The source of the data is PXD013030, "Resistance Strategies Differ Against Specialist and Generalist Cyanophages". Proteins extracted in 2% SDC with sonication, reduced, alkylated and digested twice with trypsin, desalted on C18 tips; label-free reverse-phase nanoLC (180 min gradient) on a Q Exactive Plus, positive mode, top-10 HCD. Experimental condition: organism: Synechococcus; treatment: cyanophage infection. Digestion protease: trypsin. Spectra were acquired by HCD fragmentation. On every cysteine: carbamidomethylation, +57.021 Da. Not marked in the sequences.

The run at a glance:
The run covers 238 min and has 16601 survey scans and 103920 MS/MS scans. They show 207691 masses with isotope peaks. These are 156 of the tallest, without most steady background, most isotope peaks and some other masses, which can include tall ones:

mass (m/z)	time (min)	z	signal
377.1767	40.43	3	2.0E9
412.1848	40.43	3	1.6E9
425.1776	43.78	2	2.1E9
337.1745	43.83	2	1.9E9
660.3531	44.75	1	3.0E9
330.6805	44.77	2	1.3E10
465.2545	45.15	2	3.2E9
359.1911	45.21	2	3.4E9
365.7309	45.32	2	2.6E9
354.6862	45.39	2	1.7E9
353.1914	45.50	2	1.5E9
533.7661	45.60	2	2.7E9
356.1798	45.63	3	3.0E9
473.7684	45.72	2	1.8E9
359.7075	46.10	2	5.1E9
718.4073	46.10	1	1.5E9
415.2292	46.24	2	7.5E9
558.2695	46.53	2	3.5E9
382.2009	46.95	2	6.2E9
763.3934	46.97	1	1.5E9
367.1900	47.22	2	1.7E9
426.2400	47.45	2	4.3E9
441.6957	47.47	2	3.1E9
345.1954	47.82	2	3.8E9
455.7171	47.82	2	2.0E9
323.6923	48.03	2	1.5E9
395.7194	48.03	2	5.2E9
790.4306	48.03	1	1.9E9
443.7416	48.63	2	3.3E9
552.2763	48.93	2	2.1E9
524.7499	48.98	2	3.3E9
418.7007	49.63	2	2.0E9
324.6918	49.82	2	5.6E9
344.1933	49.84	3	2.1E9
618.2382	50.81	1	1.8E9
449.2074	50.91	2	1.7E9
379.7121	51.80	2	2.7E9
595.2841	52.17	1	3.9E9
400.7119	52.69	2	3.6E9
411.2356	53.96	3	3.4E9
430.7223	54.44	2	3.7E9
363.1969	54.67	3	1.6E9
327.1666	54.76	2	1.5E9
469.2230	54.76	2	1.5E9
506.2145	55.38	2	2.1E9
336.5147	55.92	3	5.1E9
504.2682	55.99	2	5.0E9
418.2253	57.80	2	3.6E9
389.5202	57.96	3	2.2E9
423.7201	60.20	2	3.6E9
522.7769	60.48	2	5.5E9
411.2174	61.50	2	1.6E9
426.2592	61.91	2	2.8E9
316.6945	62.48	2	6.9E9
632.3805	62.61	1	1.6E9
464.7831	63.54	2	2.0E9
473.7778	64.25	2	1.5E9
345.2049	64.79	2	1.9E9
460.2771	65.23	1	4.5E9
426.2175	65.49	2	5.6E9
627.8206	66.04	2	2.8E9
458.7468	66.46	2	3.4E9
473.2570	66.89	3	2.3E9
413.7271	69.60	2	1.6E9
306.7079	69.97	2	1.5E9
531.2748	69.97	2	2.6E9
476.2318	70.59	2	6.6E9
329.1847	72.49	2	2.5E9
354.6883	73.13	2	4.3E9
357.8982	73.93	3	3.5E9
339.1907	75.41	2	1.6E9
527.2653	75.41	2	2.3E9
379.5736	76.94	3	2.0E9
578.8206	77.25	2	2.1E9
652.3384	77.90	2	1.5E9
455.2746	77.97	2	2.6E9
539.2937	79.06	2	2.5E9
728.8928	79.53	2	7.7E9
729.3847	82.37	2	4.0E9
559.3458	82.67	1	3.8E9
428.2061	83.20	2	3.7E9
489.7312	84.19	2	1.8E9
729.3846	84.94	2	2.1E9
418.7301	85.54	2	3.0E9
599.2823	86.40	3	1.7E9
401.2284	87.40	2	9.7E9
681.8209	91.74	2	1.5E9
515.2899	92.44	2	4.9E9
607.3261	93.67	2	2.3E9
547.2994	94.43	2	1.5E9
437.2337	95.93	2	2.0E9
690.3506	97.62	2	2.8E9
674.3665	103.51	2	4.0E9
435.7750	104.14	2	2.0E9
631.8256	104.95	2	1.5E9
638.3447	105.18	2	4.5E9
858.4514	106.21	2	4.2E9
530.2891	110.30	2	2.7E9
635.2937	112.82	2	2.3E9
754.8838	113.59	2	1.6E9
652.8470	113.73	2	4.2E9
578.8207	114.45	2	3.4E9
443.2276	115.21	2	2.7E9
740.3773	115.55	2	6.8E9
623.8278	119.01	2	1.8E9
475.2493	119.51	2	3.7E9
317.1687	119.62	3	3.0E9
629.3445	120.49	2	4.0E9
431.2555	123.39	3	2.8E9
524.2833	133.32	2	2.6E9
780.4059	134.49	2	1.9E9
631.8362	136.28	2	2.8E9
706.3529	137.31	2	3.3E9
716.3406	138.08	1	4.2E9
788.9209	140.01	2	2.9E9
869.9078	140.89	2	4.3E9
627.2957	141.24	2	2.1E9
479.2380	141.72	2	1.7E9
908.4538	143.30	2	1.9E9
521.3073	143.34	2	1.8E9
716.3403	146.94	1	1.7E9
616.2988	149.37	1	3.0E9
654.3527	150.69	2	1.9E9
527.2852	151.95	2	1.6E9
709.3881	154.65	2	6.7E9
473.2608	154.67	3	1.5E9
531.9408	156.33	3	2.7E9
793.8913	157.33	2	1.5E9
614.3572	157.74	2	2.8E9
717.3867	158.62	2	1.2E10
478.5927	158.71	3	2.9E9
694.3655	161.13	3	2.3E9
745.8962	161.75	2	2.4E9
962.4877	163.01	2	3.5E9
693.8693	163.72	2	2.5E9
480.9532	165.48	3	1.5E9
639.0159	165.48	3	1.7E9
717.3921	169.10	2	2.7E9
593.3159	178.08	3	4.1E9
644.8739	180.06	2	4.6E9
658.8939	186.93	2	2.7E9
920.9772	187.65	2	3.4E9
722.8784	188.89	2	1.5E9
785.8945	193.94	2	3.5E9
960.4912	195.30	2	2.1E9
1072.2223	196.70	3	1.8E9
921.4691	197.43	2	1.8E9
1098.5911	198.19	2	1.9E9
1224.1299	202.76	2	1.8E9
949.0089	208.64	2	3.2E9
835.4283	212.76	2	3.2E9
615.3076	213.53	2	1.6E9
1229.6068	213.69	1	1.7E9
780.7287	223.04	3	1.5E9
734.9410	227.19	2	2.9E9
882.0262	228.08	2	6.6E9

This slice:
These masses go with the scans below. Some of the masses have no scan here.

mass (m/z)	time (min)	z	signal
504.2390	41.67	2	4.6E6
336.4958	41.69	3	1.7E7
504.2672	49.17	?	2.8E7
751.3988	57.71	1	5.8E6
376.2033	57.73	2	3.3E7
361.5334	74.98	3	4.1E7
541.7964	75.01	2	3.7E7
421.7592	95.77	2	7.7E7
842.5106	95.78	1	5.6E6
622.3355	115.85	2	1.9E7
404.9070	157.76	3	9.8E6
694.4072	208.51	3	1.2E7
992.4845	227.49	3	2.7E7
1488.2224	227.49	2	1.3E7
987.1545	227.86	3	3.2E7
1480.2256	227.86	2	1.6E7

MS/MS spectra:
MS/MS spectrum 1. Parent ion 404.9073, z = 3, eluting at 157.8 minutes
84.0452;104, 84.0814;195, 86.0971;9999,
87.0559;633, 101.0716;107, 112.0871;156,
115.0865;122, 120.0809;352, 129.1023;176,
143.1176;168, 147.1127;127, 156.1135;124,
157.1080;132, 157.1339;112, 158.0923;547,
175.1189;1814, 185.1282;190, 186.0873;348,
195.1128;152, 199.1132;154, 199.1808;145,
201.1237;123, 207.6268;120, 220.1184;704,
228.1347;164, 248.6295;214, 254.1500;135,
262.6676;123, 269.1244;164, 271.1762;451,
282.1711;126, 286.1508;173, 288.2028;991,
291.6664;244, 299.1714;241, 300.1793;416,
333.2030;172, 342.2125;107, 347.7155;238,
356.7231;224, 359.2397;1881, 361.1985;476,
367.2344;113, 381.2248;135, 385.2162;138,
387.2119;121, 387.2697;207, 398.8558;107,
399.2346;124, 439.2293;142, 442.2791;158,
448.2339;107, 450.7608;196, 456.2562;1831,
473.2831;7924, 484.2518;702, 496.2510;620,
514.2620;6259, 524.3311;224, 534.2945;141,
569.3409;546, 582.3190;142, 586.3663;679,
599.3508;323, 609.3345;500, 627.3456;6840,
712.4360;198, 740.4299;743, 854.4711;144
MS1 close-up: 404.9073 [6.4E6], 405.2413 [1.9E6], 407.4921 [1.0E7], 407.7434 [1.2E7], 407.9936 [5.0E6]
Annotation: 175.1189 [y1] | 288.2028 [y2] | 359.2397 [y3] | 473.2831 [y4] | 586.3663 [y5] | 286.1508 [b2] | 399.2346 [b3] | 514.2620 [b4] | 627.3456 [b5] | 740.4299 [b6] | 854.4711 [b7] | 157.1080 [y1-H2O] | 158.0923 [y1-NH3] | 271.1762 [y2-NH3] | 342.2125 [y3-NH3] | 456.2562 [y4-NH3] | 569.3409 [y5-NH3] | 269.1244 [b2-NH3] | 381.2248 [b3-H2O] | 496.2510 [b4-H2O] | 248.6295 [b4-H2O^2] | 609.3345 [b5-H2O] | 599.3508 [a5] | 712.4360 [a6] | 157.1339 [internal-AL-CO] | 185.1282 [internal-AL] | 186.0873 [internal-NA] | 228.1347 [internal-LN] | 299.1714 [internal-LNA] | 385.2162 [internal-RLD] | 84.0452 [imm E-H2O] | 86.0971 [imm L/I] | 87.0559 [imm N] | 112.0871 [imm R-NH3]
Best hit: ERLDLLNALR (99%)

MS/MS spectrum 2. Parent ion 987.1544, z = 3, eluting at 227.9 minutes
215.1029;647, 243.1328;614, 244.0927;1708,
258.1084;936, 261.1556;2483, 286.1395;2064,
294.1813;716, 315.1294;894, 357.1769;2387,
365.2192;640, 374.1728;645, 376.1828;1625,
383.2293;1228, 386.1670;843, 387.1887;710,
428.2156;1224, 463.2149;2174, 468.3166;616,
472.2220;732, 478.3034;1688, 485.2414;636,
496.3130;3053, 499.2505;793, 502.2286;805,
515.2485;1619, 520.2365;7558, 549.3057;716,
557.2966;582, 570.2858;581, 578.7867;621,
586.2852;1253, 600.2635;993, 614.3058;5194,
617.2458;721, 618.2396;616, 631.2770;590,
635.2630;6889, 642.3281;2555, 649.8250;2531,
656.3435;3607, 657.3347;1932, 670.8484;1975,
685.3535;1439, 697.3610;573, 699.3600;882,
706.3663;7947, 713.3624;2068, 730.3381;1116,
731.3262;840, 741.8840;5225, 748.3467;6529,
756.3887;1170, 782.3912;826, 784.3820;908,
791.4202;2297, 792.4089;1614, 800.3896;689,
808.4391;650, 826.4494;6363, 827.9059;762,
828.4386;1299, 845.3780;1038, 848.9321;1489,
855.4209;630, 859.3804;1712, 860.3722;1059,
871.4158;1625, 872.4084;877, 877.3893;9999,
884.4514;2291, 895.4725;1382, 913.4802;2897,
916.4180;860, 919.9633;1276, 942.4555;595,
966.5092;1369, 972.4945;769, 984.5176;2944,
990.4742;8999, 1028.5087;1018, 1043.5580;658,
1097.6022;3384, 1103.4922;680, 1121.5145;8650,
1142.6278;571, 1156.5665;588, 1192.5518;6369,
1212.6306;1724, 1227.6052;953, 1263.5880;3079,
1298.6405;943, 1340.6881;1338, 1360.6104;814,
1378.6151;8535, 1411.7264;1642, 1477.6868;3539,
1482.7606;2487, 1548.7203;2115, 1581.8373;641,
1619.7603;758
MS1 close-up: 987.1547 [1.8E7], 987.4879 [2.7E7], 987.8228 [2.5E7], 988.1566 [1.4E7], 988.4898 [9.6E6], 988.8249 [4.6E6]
Annotation: 261.1556 [y2] | 376.1828 [y3] | 463.2149 [y4] | 520.2365 [y5] | 635.2630 [y6] | 748.3467 [y7] | 877.3893 [y8] | 990.4742 [y9] | 1121.5145 [y10] | 1192.5518 [y11] | 1263.5880 [y12] | 1378.6151 [y13] | 1477.6868 [y14] | 1548.7203 [y15] | 1619.7603 [y16] | 383.2293 [b4] | 496.3130 [b5] | 656.3435 [b6] | 713.3624 [b7] | 826.4494 [b8] | 913.4802 [b9] | 984.5176 [b10] | 1097.6022 [b11] | 1212.6306 [b12] | 1340.6881 [b13] | 1411.7264 [b14] | 1482.7606 [b15] | 1581.8373 [b16] | 502.2286 [y5-H2O] | 618.2396 [y6-NH3] | 730.3381 [y7-H2O] | 731.3262 [y7-NH3] | 859.3804 [y8-H2O] | 1360.6104 [y13-H2O] | 365.2192 [b4-H2O] | 478.3034 [b5-H2O] | 808.4391 [b8-H2O] | 895.4725 [b9-H2O] | 966.5092 [b10-H2O] | 468.3166 [a5] | 215.1029 [internal-VD] | 243.1328 [internal-LE] | 244.0927 [internal-DQ] | 258.1084 [internal-DAA] | 286.1395 [internal-AVD] | 315.1294 [internal-DQA] | 357.1769 [internal-LDQ] | 374.1728 [internal-MLE] | 386.1670 [internal-DQAA] | 387.1887 [internal-SALD] | 428.2156 [internal-ALDQ] | 472.2220 [internal-PTLC] | 642.3281 [internal-PTLCGL]
Best hit: IAPTLCGLSALDQAAVDAAMLELDGSDNK (99%)

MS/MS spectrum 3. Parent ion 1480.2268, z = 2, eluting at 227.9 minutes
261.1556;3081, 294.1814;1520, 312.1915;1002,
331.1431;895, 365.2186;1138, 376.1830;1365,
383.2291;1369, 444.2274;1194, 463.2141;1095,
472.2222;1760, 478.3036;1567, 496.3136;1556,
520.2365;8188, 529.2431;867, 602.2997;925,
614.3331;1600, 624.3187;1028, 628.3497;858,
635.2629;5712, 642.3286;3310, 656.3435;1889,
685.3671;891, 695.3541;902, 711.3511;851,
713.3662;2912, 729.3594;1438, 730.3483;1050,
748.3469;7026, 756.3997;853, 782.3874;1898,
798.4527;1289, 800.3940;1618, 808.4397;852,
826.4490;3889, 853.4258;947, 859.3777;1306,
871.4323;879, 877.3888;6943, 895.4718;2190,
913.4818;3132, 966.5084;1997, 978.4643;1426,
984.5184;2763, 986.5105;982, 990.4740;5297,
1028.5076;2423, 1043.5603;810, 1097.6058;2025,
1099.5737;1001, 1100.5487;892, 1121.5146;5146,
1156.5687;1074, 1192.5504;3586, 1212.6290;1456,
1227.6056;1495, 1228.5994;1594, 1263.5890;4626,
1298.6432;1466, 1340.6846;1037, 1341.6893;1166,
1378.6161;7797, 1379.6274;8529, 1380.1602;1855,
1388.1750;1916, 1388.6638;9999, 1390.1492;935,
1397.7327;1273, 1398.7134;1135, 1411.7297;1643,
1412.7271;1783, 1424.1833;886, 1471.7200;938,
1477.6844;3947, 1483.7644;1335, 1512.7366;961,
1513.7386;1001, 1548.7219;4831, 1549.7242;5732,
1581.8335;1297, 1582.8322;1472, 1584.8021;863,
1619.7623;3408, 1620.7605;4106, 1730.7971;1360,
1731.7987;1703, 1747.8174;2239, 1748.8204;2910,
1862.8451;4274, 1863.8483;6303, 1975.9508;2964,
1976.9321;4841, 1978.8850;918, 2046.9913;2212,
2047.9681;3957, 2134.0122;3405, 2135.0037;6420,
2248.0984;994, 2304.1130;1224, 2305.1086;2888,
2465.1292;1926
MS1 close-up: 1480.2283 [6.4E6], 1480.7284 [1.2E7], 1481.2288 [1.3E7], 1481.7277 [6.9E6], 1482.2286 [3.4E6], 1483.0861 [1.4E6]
Same neutral mass as scan 2, in a different charge state and at about the same time. Recurring here: scan 2's y9, y10, y11, y12, y13, y14, y15 and y16.
Annotation: 261.1556 [y2] | 376.1830 [y3] | 463.2141 [y4] | 520.2365 [y5] | 635.2629 [y6] | 748.3469 [y7] | 877.3888 [y8] | 990.4740 [y9] | 1121.5146 [y10] | 1192.5504 [y11] | 1263.5890 [y12] | 1378.6161 [y13] | 1477.6844 [y14] | 1548.7219 [y15] | 1619.7623 [y16] | 1747.8174 [y17] | 1862.8451 [y18] | 2134.0122 [y21] | 2304.1130 [y23] | 1388.1750 [y27^2] | 383.2291 [b4] | 496.3136 [b5] | 656.3435 [b6] | 713.3662 [b7] | 826.4490 [b8] | 913.4818 [b9] | 984.5184 [b10] | 1097.6058 [b11] | 1212.6290 [b12] | 1340.6846 [b13] | 1411.7297 [b14] | 1581.8335 [b16] | 859.3777 [y8-H2O] | 1730.7971 [y17-NH3] | 365.2186 [b4-H2O] | 478.3036 [b5-H2O] | 695.3541 [b7-H2O] | 808.4397 [b8-H2O] | 895.4718 [b9-H2O] | 966.5084 [b10-H2O] | 628.3497 [a6] | 685.3671 [a7] | 798.4527 [a8] | 1471.7200 [precursor-NH3^2] | 294.1814 [internal-PTL-H2O] | 312.1915 [internal-PTL] | 331.1431 [internal-LCG] | 444.2274 [internal-LCGL] | 472.2222 [internal-PTLC] | 529.2431 [internal-PTLCG] | 642.3286 [internal-PTLCGL] | 1341.6893 [b13 iso1] | 1379.6274 [y13 iso1] | 1412.7271 [b14 iso1] | 1549.7242 [y15 iso1] | 1582.8322 [b16 iso1] | 1620.7605 [y16 iso1] | 1731.7987 [y17-NH3 iso1] | 1748.8204 [y17 iso1] | 1863.8483 [y18 iso1] | 2135.0037 [y21 iso1] | 2305.1086 [y23 iso1]
Best hit: IAPTLCGLSALDQAAVDAAMLELDGSDNK (99%)

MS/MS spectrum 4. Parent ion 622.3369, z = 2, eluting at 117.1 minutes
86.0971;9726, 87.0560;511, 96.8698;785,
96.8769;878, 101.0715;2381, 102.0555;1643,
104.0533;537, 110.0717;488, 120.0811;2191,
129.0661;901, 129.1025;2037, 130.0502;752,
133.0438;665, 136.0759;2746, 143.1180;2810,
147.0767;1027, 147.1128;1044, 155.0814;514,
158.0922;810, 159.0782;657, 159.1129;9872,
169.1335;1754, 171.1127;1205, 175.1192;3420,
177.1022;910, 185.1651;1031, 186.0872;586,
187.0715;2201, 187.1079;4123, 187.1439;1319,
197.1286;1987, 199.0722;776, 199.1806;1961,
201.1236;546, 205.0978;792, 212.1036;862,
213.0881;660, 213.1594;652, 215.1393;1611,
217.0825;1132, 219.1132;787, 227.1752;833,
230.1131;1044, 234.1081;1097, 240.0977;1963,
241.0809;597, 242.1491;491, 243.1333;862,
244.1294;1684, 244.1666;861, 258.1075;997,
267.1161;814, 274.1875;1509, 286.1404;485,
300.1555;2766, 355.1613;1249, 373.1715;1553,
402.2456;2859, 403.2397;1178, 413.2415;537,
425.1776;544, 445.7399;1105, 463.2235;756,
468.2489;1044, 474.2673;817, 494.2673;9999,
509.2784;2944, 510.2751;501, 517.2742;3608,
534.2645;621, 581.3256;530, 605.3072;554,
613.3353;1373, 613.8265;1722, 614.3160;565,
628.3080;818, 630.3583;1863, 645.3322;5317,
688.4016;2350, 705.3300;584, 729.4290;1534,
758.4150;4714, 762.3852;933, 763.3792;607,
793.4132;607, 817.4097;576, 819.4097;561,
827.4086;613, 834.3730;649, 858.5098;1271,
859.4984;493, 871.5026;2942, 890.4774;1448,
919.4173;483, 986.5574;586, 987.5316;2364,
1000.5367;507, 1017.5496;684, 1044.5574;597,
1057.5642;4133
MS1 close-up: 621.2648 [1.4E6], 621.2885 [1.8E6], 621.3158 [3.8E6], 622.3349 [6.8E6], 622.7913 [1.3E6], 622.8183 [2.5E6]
Annotation: 175.1192 [y1] | 274.1875 [y2] | 402.2456 [y3] | 517.2742 [y4] | 645.3322 [y5] | 758.4150 [y6] | 871.5026 [y7] | 1000.5367 [y8] | 1057.5642 [y9] | 187.1079 [b2] | 244.1294 [b3] | 373.1715 [b4] | 158.0922 [y1-NH3] | 628.3080 [y5-NH3] | 355.1613 [b4-H2O] | 468.2489 [b5-H2O] | 581.3256 [b6-H2O] | 159.1129 [a2] | 613.3353 [precursor-H2O^2] | 613.8265 [precursor-NH3^2] | 159.0782 [internal-GE-CO] | 187.0715 [internal-GE] | 199.1806 [internal-LL-CO] | 215.1393 [internal-EL-CO] | 227.1752 [internal-LL] | 242.1491 [internal-LQ] | 243.1333 [internal-EL] | 286.1404 [internal-VGE] | 300.1555 [internal-GEL] | 413.2415 [internal-GELL] | 86.0971 [imm L/I] | 101.0715 [imm Q] | 102.0555 [imm E]
Best hit: SVGELLQN(deam)QVR (95%)

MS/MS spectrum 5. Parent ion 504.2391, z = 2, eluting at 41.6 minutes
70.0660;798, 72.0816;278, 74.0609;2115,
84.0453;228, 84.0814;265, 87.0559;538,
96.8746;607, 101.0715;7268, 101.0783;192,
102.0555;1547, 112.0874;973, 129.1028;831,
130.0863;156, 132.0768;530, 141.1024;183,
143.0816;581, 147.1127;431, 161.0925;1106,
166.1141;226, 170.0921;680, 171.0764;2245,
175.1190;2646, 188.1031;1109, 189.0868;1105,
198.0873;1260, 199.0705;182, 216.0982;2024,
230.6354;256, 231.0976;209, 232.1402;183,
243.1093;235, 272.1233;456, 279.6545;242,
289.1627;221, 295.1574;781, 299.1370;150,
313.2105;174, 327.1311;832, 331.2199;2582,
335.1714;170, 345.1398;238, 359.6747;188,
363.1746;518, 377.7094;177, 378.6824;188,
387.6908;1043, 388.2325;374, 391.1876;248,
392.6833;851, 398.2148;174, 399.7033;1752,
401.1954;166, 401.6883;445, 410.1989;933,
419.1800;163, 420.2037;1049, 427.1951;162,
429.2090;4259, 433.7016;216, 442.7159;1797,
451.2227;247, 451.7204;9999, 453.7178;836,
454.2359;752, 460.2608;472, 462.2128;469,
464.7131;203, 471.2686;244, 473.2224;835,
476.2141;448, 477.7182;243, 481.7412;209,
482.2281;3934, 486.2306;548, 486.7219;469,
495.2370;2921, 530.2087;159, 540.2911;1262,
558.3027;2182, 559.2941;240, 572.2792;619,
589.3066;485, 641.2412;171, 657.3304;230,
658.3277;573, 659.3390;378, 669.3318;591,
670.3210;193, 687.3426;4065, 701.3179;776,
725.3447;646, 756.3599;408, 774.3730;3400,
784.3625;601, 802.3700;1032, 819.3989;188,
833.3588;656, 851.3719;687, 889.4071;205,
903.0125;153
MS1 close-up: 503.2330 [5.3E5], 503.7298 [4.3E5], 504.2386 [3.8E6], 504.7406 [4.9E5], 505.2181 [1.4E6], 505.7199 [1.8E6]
Annotation: 175.1190 [y1] | 331.2199 [y2] | 460.2608 [y3] | 589.3066 [y4] | 295.1574 [y4^2] | 359.6747 [y5^2] | 819.3989 [y6] | 410.1989 [y6^2] | 453.7178 [y7^2] | 189.0868 [b2] | 419.1800 [b4] | 833.3588 [b7] | 313.2105 [y2-H2O] | 572.2792 [y4-NH3] | 701.3179 [y5-NH3] | 802.3700 [y6-NH3] | 401.1954 [y6-H2O^2] | 401.6883 [y6-NH3^2] | 889.4071 [y7-NH3] | 171.0764 [b2-H2O] | 272.1233 [b3-H2O] | 530.2087 [b5-H2O] | 74.0609 [a1] | 161.0925 [a2] | 495.2370 [precursor-H2O^2] | 84.0453 [imm E-H2O] | 102.0555 [imm E] | 112.0874 [imm R-NH3]
Best hit: TSTEEERR (90%)

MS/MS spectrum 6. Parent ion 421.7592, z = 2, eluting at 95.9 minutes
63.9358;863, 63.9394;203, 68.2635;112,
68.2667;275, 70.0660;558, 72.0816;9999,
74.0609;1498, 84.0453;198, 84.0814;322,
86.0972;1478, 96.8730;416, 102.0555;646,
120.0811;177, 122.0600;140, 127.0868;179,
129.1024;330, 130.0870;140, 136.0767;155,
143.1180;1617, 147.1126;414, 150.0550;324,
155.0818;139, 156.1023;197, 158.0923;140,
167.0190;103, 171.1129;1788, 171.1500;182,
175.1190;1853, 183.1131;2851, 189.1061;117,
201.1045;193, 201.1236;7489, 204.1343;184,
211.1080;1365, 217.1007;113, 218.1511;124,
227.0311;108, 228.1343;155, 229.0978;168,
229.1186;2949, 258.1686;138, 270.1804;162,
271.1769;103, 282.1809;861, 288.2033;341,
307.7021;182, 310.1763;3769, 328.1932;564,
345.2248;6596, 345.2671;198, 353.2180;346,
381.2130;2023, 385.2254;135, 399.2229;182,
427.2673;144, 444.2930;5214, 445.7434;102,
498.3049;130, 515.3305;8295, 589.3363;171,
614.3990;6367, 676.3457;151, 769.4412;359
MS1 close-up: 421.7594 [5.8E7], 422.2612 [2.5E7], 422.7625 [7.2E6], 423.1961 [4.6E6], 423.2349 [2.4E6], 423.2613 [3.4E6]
Annotation: 175.1190 [y1] | 288.2033 [y2] | 345.2248 [y3] | 444.2930 [y4] | 515.3305 [y5] | 258.1686 [y5^2] | 614.3990 [y6] | 307.7021 [y6^2] | 229.1186 [b2] | 399.2229 [b4] | 158.0923 [y1-NH3] | 271.1769 [y2-NH3] | 427.2673 [y4-NH3] | 498.3049 [y5-NH3] | 211.1080 [b2-H2O] | 310.1763 [b3-H2O] | 381.2130 [b4-H2O] | 102.0555 [a1] | 201.1236 [a2] | 143.1180 [internal-VA-CO] | 171.1129 [internal-VA] | 228.1343 [internal-AVG] | 270.1804 [internal-VVA] | 72.0816 [imm V] | 84.0453 [imm E-H2O] | 86.0972 [imm L/I]
Best hit: EVVAVGLR (99%)

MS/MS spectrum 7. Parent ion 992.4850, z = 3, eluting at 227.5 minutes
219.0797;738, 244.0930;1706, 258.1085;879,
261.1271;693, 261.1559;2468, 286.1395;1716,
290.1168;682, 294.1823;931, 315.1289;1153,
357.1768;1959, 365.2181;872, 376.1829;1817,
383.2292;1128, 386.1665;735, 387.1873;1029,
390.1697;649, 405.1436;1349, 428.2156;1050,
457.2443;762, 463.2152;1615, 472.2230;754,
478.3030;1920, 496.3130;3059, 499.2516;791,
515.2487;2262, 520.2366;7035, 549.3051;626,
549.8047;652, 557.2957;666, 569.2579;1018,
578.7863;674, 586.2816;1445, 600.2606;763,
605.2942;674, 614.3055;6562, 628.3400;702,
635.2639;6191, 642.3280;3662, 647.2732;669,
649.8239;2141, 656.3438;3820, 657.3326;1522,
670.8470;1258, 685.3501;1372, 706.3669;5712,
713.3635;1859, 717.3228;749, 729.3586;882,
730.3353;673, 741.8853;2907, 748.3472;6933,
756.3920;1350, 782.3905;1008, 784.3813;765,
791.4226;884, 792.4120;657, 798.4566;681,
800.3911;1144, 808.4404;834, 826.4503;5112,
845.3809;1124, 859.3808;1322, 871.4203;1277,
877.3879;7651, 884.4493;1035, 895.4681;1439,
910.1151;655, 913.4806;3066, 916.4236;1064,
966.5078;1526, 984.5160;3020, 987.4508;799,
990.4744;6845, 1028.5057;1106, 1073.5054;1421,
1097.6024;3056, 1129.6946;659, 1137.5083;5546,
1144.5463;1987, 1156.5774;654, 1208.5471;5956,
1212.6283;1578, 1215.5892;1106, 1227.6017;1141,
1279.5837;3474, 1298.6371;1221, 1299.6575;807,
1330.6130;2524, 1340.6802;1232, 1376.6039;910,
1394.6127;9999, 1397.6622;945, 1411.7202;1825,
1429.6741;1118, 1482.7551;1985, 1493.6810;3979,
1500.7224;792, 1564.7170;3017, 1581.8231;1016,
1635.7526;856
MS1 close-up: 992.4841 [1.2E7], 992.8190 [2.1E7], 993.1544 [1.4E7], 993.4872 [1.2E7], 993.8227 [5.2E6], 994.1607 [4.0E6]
Against scan 2, this peptide measures about 15.99 Da heavier. The peaks in common include that scan's y2, y3, y4, y5, y6, y7, y8 and y9. Moved by the same mass: that scan's y10 to 1137.5083, y11 to 1208.5471, y12 to 1279.5837, y13 to 1394.6127, y14 to 1493.6810.
Annotation: 261.1559 [y2] | 376.1829 [y3] | 463.2152 [y4] | 520.2366 [y5] | 635.2639 [y6] | 748.3472 [y7] | 877.3879 [y8] | 990.4744 [y9] | 1137.5083 [y10] | 569.2579 [y10^2] | 1208.5471 [y11] | 1279.5837 [y12] | 1394.6127 [y13] | 1493.6810 [y14] | 1564.7170 [y15] | 1635.7526 [y16] | 383.2292 [b4] | 496.3130 [b5] | 656.3438 [b6] | 713.3635 [b7] | 826.4503 [b8] | 913.4806 [b9] | 984.5160 [b10] | 1097.6024 [b11] | 1212.6283 [b12] | 1340.6802 [b13] | 1411.7202 [b14] | 1482.7551 [b15] | 1581.8231 [b16] | 730.3353 [y7-H2O] | 859.3808 [y8-H2O] | 1073.5054 [y10-CH4SO] | 1144.5463 [y11-CH4SO] | 1215.5892 [y12-CH4SO] | 1330.6130 [y13-CH4SO] | 1376.6039 [y13-H2O] | 1429.6741 [y14-CH4SO] | 1500.7224 [y15-CH4SO] | 987.4508 [y19-H2O^2] | 365.2181 [b4-H2O] | 478.3030 [b5-H2O] | 808.4404 [b8-H2O] | 895.4681 [b9-H2O] | 966.5078 [b10-H2O] | 798.4566 [a8] | 219.0797 [internal-AM(ox)] | 244.0930 [internal-DQ] | 258.1085 [internal-DAA] | 261.1271 [internal-M(ox)L] | 286.1395 [internal-AVD] | 290.1168 [internal-AAM(ox)] | 315.1289 [internal-DQA] | 357.1768 [internal-LDQ] | 386.1665 [internal-DQAA] | 387.1873 [internal-SALD] | 390.1697 [internal-M(ox)LE] | 405.1436 [internal-DAAM(ox)] | 428.2156 [internal-ALDQ] | 472.2230 [internal-PTLC] | 642.3280 [internal-PTLCGL]
Best hit: IAPTLCGLSALDQAAVDAAM(ox)LELDGSDNK (99%)

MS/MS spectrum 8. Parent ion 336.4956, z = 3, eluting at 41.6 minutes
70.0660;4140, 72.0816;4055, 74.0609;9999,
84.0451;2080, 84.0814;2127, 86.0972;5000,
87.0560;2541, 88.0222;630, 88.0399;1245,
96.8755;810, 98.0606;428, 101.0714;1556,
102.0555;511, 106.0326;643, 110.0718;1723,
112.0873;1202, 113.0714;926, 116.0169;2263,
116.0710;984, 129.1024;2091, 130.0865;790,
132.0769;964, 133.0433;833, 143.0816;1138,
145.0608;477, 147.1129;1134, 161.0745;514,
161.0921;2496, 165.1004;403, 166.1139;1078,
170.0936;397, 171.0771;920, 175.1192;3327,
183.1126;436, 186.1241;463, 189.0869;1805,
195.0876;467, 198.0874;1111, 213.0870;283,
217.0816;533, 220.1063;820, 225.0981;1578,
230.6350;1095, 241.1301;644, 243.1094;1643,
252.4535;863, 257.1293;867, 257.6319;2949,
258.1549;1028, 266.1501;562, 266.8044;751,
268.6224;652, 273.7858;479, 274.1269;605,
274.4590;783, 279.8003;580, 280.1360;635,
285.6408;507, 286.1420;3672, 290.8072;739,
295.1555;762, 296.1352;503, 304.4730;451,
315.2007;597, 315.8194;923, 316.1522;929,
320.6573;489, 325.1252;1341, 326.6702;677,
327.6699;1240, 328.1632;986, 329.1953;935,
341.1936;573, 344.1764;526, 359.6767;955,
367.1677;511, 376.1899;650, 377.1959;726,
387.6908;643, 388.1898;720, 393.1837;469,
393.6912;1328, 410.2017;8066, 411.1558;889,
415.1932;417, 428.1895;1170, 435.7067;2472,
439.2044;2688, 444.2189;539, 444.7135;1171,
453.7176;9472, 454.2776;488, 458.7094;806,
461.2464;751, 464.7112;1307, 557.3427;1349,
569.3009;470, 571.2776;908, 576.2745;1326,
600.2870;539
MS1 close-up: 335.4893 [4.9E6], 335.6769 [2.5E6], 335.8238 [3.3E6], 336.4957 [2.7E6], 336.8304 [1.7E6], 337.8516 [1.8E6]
The same neutral mass as scan 5, at another charge and at about the same time. Shared peaks include scan 5's b2, y1, y4^2, y5^2, y6^2 and y7^2.
Annotation: 175.1192 [y1] | 166.1139 [y2^2] | 230.6350 [y3^2] | 295.1555 [y4^2] | 359.6767 [y5^2] | 410.2017 [y6^2] | 453.7176 [y7^2] | 189.0869 [b2] | 444.7135 [y7-H2O^2] | 171.0771 [b2-H2O] | 74.0609 [a1] | 161.0921 [a2] | 415.1932 [internal-EER] | 84.0451 [imm E-H2O] | 102.0555 [imm E] | 112.0873 [imm R-NH3]
Best hit: TSTEEERR (99%)

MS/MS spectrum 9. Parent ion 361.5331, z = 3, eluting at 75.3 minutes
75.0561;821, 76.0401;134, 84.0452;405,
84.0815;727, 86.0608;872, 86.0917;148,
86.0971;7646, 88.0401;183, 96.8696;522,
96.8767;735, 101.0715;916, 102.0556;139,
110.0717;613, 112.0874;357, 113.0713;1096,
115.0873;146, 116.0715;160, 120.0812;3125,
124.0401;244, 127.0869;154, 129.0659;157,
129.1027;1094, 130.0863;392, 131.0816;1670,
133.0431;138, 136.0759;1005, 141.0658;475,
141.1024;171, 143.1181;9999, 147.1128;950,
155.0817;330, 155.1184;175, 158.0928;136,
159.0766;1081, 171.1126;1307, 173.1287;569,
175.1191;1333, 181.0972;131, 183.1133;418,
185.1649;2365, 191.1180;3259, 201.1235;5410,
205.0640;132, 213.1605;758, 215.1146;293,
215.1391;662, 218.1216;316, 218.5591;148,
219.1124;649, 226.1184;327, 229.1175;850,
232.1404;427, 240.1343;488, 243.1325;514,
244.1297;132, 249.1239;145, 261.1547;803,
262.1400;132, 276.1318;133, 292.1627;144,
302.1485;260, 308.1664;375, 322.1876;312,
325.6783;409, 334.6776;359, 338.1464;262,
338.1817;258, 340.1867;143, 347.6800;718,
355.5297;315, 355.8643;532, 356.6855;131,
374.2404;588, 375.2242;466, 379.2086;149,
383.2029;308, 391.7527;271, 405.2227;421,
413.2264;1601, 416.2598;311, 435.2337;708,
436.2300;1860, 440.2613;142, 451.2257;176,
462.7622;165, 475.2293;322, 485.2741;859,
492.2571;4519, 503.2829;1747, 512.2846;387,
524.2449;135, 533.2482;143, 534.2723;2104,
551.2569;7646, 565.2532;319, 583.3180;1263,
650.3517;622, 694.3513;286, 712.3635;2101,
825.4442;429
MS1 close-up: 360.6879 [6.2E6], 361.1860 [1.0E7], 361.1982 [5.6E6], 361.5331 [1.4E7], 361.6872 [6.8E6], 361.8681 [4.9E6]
Annotation: 147.1128 [y1] | 262.1400 [y2] | 375.2242 [y3] | 512.2846 [y4] | 583.3180 [y5] | 292.1627 [y5^2] | 712.3635 [y6] | 356.6855 [y6^2] | 825.4442 [y7] | 413.2264 [y7^2] | 462.7622 [y8^2] | 159.0766 [b2] | 129.1027 [y1-H2O] | 130.0863 [y1-NH3] | 244.1297 [y2-H2O] | 694.3513 [y6-H2O] | 347.6800 [y6-H2O^2] | 141.0658 [b2-H2O] | 240.1343 [b3-H2O] | 131.0816 [a2] | 355.5297 [precursor-H2O^3] | 322.1876 [internal-AHL] | 338.1464 [internal-EAH] | 84.0452 [imm E-H2O] | 84.0815 [imm K-NH3] | 86.0971 [imm L/I] | 88.0401 [imm D] | 102.0556 [imm E] | 110.0717 [imm H]
Best hit: GTVIEAHLDK (99%)

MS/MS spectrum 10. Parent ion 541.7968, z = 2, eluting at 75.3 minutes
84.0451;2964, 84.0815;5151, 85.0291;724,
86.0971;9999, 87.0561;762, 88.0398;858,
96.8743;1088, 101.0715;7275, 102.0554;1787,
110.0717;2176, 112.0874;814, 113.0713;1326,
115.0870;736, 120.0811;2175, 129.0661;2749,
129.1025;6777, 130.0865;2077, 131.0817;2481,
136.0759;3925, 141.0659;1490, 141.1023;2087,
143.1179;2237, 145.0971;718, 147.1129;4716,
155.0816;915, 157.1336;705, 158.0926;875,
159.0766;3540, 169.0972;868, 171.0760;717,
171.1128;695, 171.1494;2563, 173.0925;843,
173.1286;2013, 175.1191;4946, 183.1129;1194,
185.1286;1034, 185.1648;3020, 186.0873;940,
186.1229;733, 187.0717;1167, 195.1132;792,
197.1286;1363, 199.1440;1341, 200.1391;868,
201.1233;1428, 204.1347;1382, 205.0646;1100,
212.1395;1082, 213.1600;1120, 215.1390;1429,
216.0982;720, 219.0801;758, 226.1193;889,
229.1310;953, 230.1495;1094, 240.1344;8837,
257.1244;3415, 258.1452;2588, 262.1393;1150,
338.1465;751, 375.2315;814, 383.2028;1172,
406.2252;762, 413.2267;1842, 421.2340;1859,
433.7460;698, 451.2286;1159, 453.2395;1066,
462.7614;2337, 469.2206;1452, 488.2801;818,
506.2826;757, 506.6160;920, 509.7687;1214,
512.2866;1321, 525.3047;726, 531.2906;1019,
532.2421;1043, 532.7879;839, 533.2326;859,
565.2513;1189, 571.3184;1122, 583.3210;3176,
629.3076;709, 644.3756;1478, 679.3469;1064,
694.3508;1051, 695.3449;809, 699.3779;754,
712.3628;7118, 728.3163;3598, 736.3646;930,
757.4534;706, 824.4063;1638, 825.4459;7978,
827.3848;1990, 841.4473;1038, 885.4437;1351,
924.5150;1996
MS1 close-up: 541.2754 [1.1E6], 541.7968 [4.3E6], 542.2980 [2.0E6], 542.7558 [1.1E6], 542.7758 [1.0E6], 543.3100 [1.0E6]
The same neutral mass as scan 9, at another charge and at about the same time. The peaks in common include scan 9's y1, y2, y4, y5, y6, y7, y7^2 and y8^2.
Annotation: 147.1129 [y1] | 262.1393 [y2] | 512.2866 [y4] | 583.3210 [y5] | 712.3628 [y6] | 825.4459 [y7] | 413.2267 [y7^2] | 924.5150 [y8] | 462.7614 [y8^2] | 159.0766 [b2] | 258.1452 [b3] | 129.1025 [y1-H2O] | 130.0865 [y1-NH3] | 694.3508 [y6-H2O] | 141.0659 [b2-H2O] | 240.1344 [b3-H2O] | 131.0817 [a2] | 230.1495 [a3] | 532.7879 [precursor-H2O^2] | 338.1465 [internal-EAH] | 451.2286 [internal-IEAH] | 84.0451 [imm E-H2O] | 84.0815 [imm K-NH3] | 86.0971 [imm L/I] | 88.0398 [imm D] | 102.0554 [imm E] | 110.0717 [imm H]
Best hit: GTVIEAHLDK (99%)

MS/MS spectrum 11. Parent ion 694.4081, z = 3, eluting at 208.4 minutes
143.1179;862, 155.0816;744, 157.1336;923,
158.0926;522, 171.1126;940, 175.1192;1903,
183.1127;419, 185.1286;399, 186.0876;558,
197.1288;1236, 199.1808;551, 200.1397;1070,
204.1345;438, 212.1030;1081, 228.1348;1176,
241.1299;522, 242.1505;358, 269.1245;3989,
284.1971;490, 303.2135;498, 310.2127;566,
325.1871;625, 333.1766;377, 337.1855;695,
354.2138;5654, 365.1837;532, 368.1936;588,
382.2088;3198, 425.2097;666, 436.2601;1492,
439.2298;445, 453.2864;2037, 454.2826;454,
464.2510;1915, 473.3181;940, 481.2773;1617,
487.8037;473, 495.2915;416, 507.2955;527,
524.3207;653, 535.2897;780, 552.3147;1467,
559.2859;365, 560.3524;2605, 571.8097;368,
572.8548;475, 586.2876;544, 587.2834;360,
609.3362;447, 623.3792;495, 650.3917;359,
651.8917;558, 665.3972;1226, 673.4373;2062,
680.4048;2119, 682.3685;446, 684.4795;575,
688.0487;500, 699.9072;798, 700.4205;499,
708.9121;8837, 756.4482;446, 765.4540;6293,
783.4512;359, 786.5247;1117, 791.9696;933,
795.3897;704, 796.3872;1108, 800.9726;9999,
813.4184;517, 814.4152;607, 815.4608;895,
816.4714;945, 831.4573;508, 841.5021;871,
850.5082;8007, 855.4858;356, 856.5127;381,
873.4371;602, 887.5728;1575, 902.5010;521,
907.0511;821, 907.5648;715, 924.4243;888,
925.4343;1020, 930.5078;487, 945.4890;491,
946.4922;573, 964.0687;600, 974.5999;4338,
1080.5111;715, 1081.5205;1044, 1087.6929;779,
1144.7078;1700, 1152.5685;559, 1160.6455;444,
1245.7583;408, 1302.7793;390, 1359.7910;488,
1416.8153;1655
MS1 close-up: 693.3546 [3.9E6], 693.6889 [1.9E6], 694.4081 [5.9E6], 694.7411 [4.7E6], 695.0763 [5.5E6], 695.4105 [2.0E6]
Annotation: 175.1192 [y1] | 303.2135 [y2] | 473.3181 [y4] | 560.3524 [y5] | 673.4373 [y6] | 786.5247 [y7] | 887.5728 [y8] | 974.5999 [y9] | 487.8037 [y9^2] | 1087.6929 [y10] | 1144.7078 [y11] | 572.8548 [y11^2] | 1245.7583 [y12] | 623.3792 [y12^2] | 1302.7793 [y13] | 651.8917 [y13^2] | 1359.7910 [y14] | 680.4048 [y14^2] | 1416.8153 [y15] | 708.9121 [y15^2] | 765.4540 [y16^2] | 800.9726 [y17^2] | 850.5082 [y18^2] | 907.0511 [y19^2] | 964.0687 [y20^2] | 155.0816 [b2] | 269.1245 [b3] | 382.2088 [b4] | 481.2773 [b5] | 552.3147 [b6] | 665.3972 [b7] | 158.0926 [y1-NH3] | 200.1397 [y3-NH3^2] | 699.9072 [y15-H2O^2] | 756.4482 [y16-H2O^2] | 791.9696 [y17-H2O^2] | 841.5021 [y18-H2O^2] | 365.1837 [b4-NH3] | 464.2510 [b5-NH3] | 535.2897 [b6-NH3] | 241.1299 [a3] | 354.2138 [a4] | 524.3207 [a6] | 143.1179 [internal-VA-CO] | 157.1336 [internal-AI-CO] | 171.1126 [internal-VA] | 185.1286 [internal-AI] | 212.1030 [internal-PN] | 228.1348 [internal-NI] | 242.1505 [internal-AIG] | 284.1971 [internal-IVA] | 325.1871 [internal-PNI] | 495.2915 [internal-PNIVA]
Best hit: GPNIVAIGGGTGLSTLLSGLKR (99%)

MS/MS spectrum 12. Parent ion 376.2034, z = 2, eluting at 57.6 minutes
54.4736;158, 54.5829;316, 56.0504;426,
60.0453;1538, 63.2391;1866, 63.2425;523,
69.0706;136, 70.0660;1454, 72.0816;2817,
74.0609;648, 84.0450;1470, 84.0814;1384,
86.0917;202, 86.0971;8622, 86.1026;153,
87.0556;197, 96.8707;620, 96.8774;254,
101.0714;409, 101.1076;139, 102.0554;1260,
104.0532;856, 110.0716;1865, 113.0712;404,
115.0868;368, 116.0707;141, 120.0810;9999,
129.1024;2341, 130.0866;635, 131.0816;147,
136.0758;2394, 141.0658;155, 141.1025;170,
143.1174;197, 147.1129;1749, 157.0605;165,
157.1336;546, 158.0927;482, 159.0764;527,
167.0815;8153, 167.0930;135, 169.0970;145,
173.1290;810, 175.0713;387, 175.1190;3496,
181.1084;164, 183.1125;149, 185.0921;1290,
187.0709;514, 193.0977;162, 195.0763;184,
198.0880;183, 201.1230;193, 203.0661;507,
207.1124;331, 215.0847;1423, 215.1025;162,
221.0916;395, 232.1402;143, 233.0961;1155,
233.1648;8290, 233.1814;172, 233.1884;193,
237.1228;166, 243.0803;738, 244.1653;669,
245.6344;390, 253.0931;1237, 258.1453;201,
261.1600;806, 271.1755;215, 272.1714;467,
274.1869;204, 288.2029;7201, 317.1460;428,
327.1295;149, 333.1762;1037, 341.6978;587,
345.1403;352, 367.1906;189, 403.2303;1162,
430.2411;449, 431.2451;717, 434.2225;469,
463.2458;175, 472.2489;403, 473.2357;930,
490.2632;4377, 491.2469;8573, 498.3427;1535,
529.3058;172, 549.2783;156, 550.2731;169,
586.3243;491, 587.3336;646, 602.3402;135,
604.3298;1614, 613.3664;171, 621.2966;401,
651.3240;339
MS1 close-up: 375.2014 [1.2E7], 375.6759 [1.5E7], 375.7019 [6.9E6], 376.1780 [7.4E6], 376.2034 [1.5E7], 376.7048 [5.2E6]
Annotation: 147.1129 [y1] | 333.1762 [y3] | 434.2225 [y4] | 491.2469 [y5] | 604.3298 [y6] | 261.1600 [b2] | 129.1024 [y1-H2O] | 130.0866 [y1-NH3] | 258.1453 [y2-H2O] | 473.2357 [y5-H2O] | 237.1228 [y5-H2O^2] | 586.3243 [y6-H2O] | 233.1648 [a2] | 345.1403 [internal-GTGE] | 74.0609 [imm T] | 84.0450 [imm E-H2O] | 84.0814 [imm K-NH3] | 86.0971 [imm L/I] | 101.1076 [imm K] | 102.0554 [imm E] | 120.0810 [imm F]
Best hit: FIGTGEK (98%)

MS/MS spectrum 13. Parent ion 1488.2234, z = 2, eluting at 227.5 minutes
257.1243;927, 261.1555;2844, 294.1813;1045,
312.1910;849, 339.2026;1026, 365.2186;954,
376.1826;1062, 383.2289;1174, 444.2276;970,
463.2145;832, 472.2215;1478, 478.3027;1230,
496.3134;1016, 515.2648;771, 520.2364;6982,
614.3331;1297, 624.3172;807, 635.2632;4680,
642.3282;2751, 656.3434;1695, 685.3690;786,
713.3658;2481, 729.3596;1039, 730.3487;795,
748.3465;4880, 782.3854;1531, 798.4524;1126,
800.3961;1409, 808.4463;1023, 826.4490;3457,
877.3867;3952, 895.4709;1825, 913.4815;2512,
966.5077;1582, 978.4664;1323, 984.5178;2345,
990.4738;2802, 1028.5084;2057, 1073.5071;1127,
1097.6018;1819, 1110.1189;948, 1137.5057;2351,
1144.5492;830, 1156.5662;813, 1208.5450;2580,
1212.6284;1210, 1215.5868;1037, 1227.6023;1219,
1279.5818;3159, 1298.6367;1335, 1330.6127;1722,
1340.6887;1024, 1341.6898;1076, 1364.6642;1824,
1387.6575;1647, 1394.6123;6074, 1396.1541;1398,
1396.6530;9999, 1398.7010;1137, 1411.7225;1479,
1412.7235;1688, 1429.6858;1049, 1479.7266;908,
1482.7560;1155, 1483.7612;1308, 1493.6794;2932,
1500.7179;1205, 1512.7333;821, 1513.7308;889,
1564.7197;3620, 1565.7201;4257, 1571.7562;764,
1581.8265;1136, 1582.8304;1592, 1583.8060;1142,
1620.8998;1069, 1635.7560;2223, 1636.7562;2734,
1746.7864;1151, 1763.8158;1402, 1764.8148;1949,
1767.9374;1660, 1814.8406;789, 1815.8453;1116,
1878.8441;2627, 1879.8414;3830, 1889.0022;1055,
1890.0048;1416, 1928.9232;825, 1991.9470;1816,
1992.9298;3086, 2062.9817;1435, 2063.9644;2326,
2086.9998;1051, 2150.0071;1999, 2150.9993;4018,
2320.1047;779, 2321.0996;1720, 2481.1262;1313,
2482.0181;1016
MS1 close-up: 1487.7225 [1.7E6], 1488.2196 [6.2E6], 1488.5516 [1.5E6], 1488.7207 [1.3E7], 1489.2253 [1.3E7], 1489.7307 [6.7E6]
Same neutral mass as scan 7, in a different charge state and at about the same time. The peaks in common include scan 7's y9, y10, y11, y12, y13, y14, y15 and y16.
Annotation: 261.1555 [y2] | 376.1826 [y3] | 463.2145 [y4] | 520.2364 [y5] | 635.2632 [y6] | 748.3465 [y7] | 877.3867 [y8] | 990.4738 [y9] | 1137.5057 [y10] | 1208.5450 [y11] | 1279.5818 [y12] | 1394.6123 [y13] | 1493.6794 [y14] | 1564.7197 [y15] | 1635.7560 [y16] | 1763.8158 [y17] | 1878.8441 [y18] | 2150.0071 [y21] | 2320.1047 [y23] | 1396.1541 [y27^2] | 383.2289 [b4] | 496.3134 [b5] | 656.3434 [b6] | 713.3658 [b7] | 826.4490 [b8] | 913.4815 [b9] | 984.5178 [b10] | 1097.6018 [b11] | 1212.6284 [b12] | 1340.6887 [b13] | 1411.7225 [b14] | 1482.7560 [b15] | 1581.8265 [b16] | 1073.5071 [y10-CH4SO] | 1144.5492 [y11-CH4SO] | 1215.5868 [y12-CH4SO] | 1330.6127 [y13-CH4SO] | 1429.6858 [y14-CH4SO] | 1500.7179 [y15-CH4SO] | 1571.7562 [y16-CH4SO] | 1746.7864 [y17-NH3] | 1814.8406 [y18-CH4SO] | 1387.6575 [y27-NH3^2] | 365.2186 [b4-H2O] | 478.3027 [b5-H2O] | 808.4463 [b8-H2O] | 895.4709 [b9-H2O] | 966.5077 [b10-H2O] | 685.3690 [a7] | 798.4524 [a8] | 294.1813 [internal-PTL-H2O] | 312.1910 [internal-PTL] | 444.2276 [internal-LCGL] | 472.2215 [internal-PTLC] | 642.3282 [internal-PTLCGL] | 1341.6898 [b13 iso1] | 1412.7235 [b14 iso1] | 1483.7612 [b15 iso1] | 1565.7201 [y15 iso1] | 1582.8304 [b16 iso1] | 1636.7562 [y16 iso1] | 1764.8148 [y17 iso1] | 1815.8453 [y18-CH4SO iso1] | 1879.8414 [y18 iso1] | 2150.9993 [y21 iso1] | 2321.0996 [y23 iso1]
Best hit: IAPTLCGLSALDQAAVDAAM(ox)LELDGSDNK (99%)

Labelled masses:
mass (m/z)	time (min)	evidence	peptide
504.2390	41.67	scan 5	TSTEEERR
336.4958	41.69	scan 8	TSTEEERR
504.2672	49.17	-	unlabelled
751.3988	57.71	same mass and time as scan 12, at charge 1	FIGTGEK
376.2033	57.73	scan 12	FIGTGEK
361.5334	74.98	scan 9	GTVIEAHLDK
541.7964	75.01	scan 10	GTVIEAHLDK
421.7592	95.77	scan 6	EVVAVGLR
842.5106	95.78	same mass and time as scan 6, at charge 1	EVVAVGLR
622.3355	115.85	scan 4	SVGELLQN(deam)QVR
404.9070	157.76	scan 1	ERLDLLNALR
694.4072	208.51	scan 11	GPNIVAIGGGTGLSTLLSGLKR
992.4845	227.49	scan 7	IAPTLCGLSALDQAAVDAAM(ox)LELDGSDNK
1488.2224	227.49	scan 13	IAPTLCGLSALDQAAVDAAM(ox)LELDGSDNK
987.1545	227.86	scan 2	IAPTLCGLSALDQAAVDAAMLELDGSDNK
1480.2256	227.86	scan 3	IAPTLCGLSALDQAAVDAAMLELDGSDNK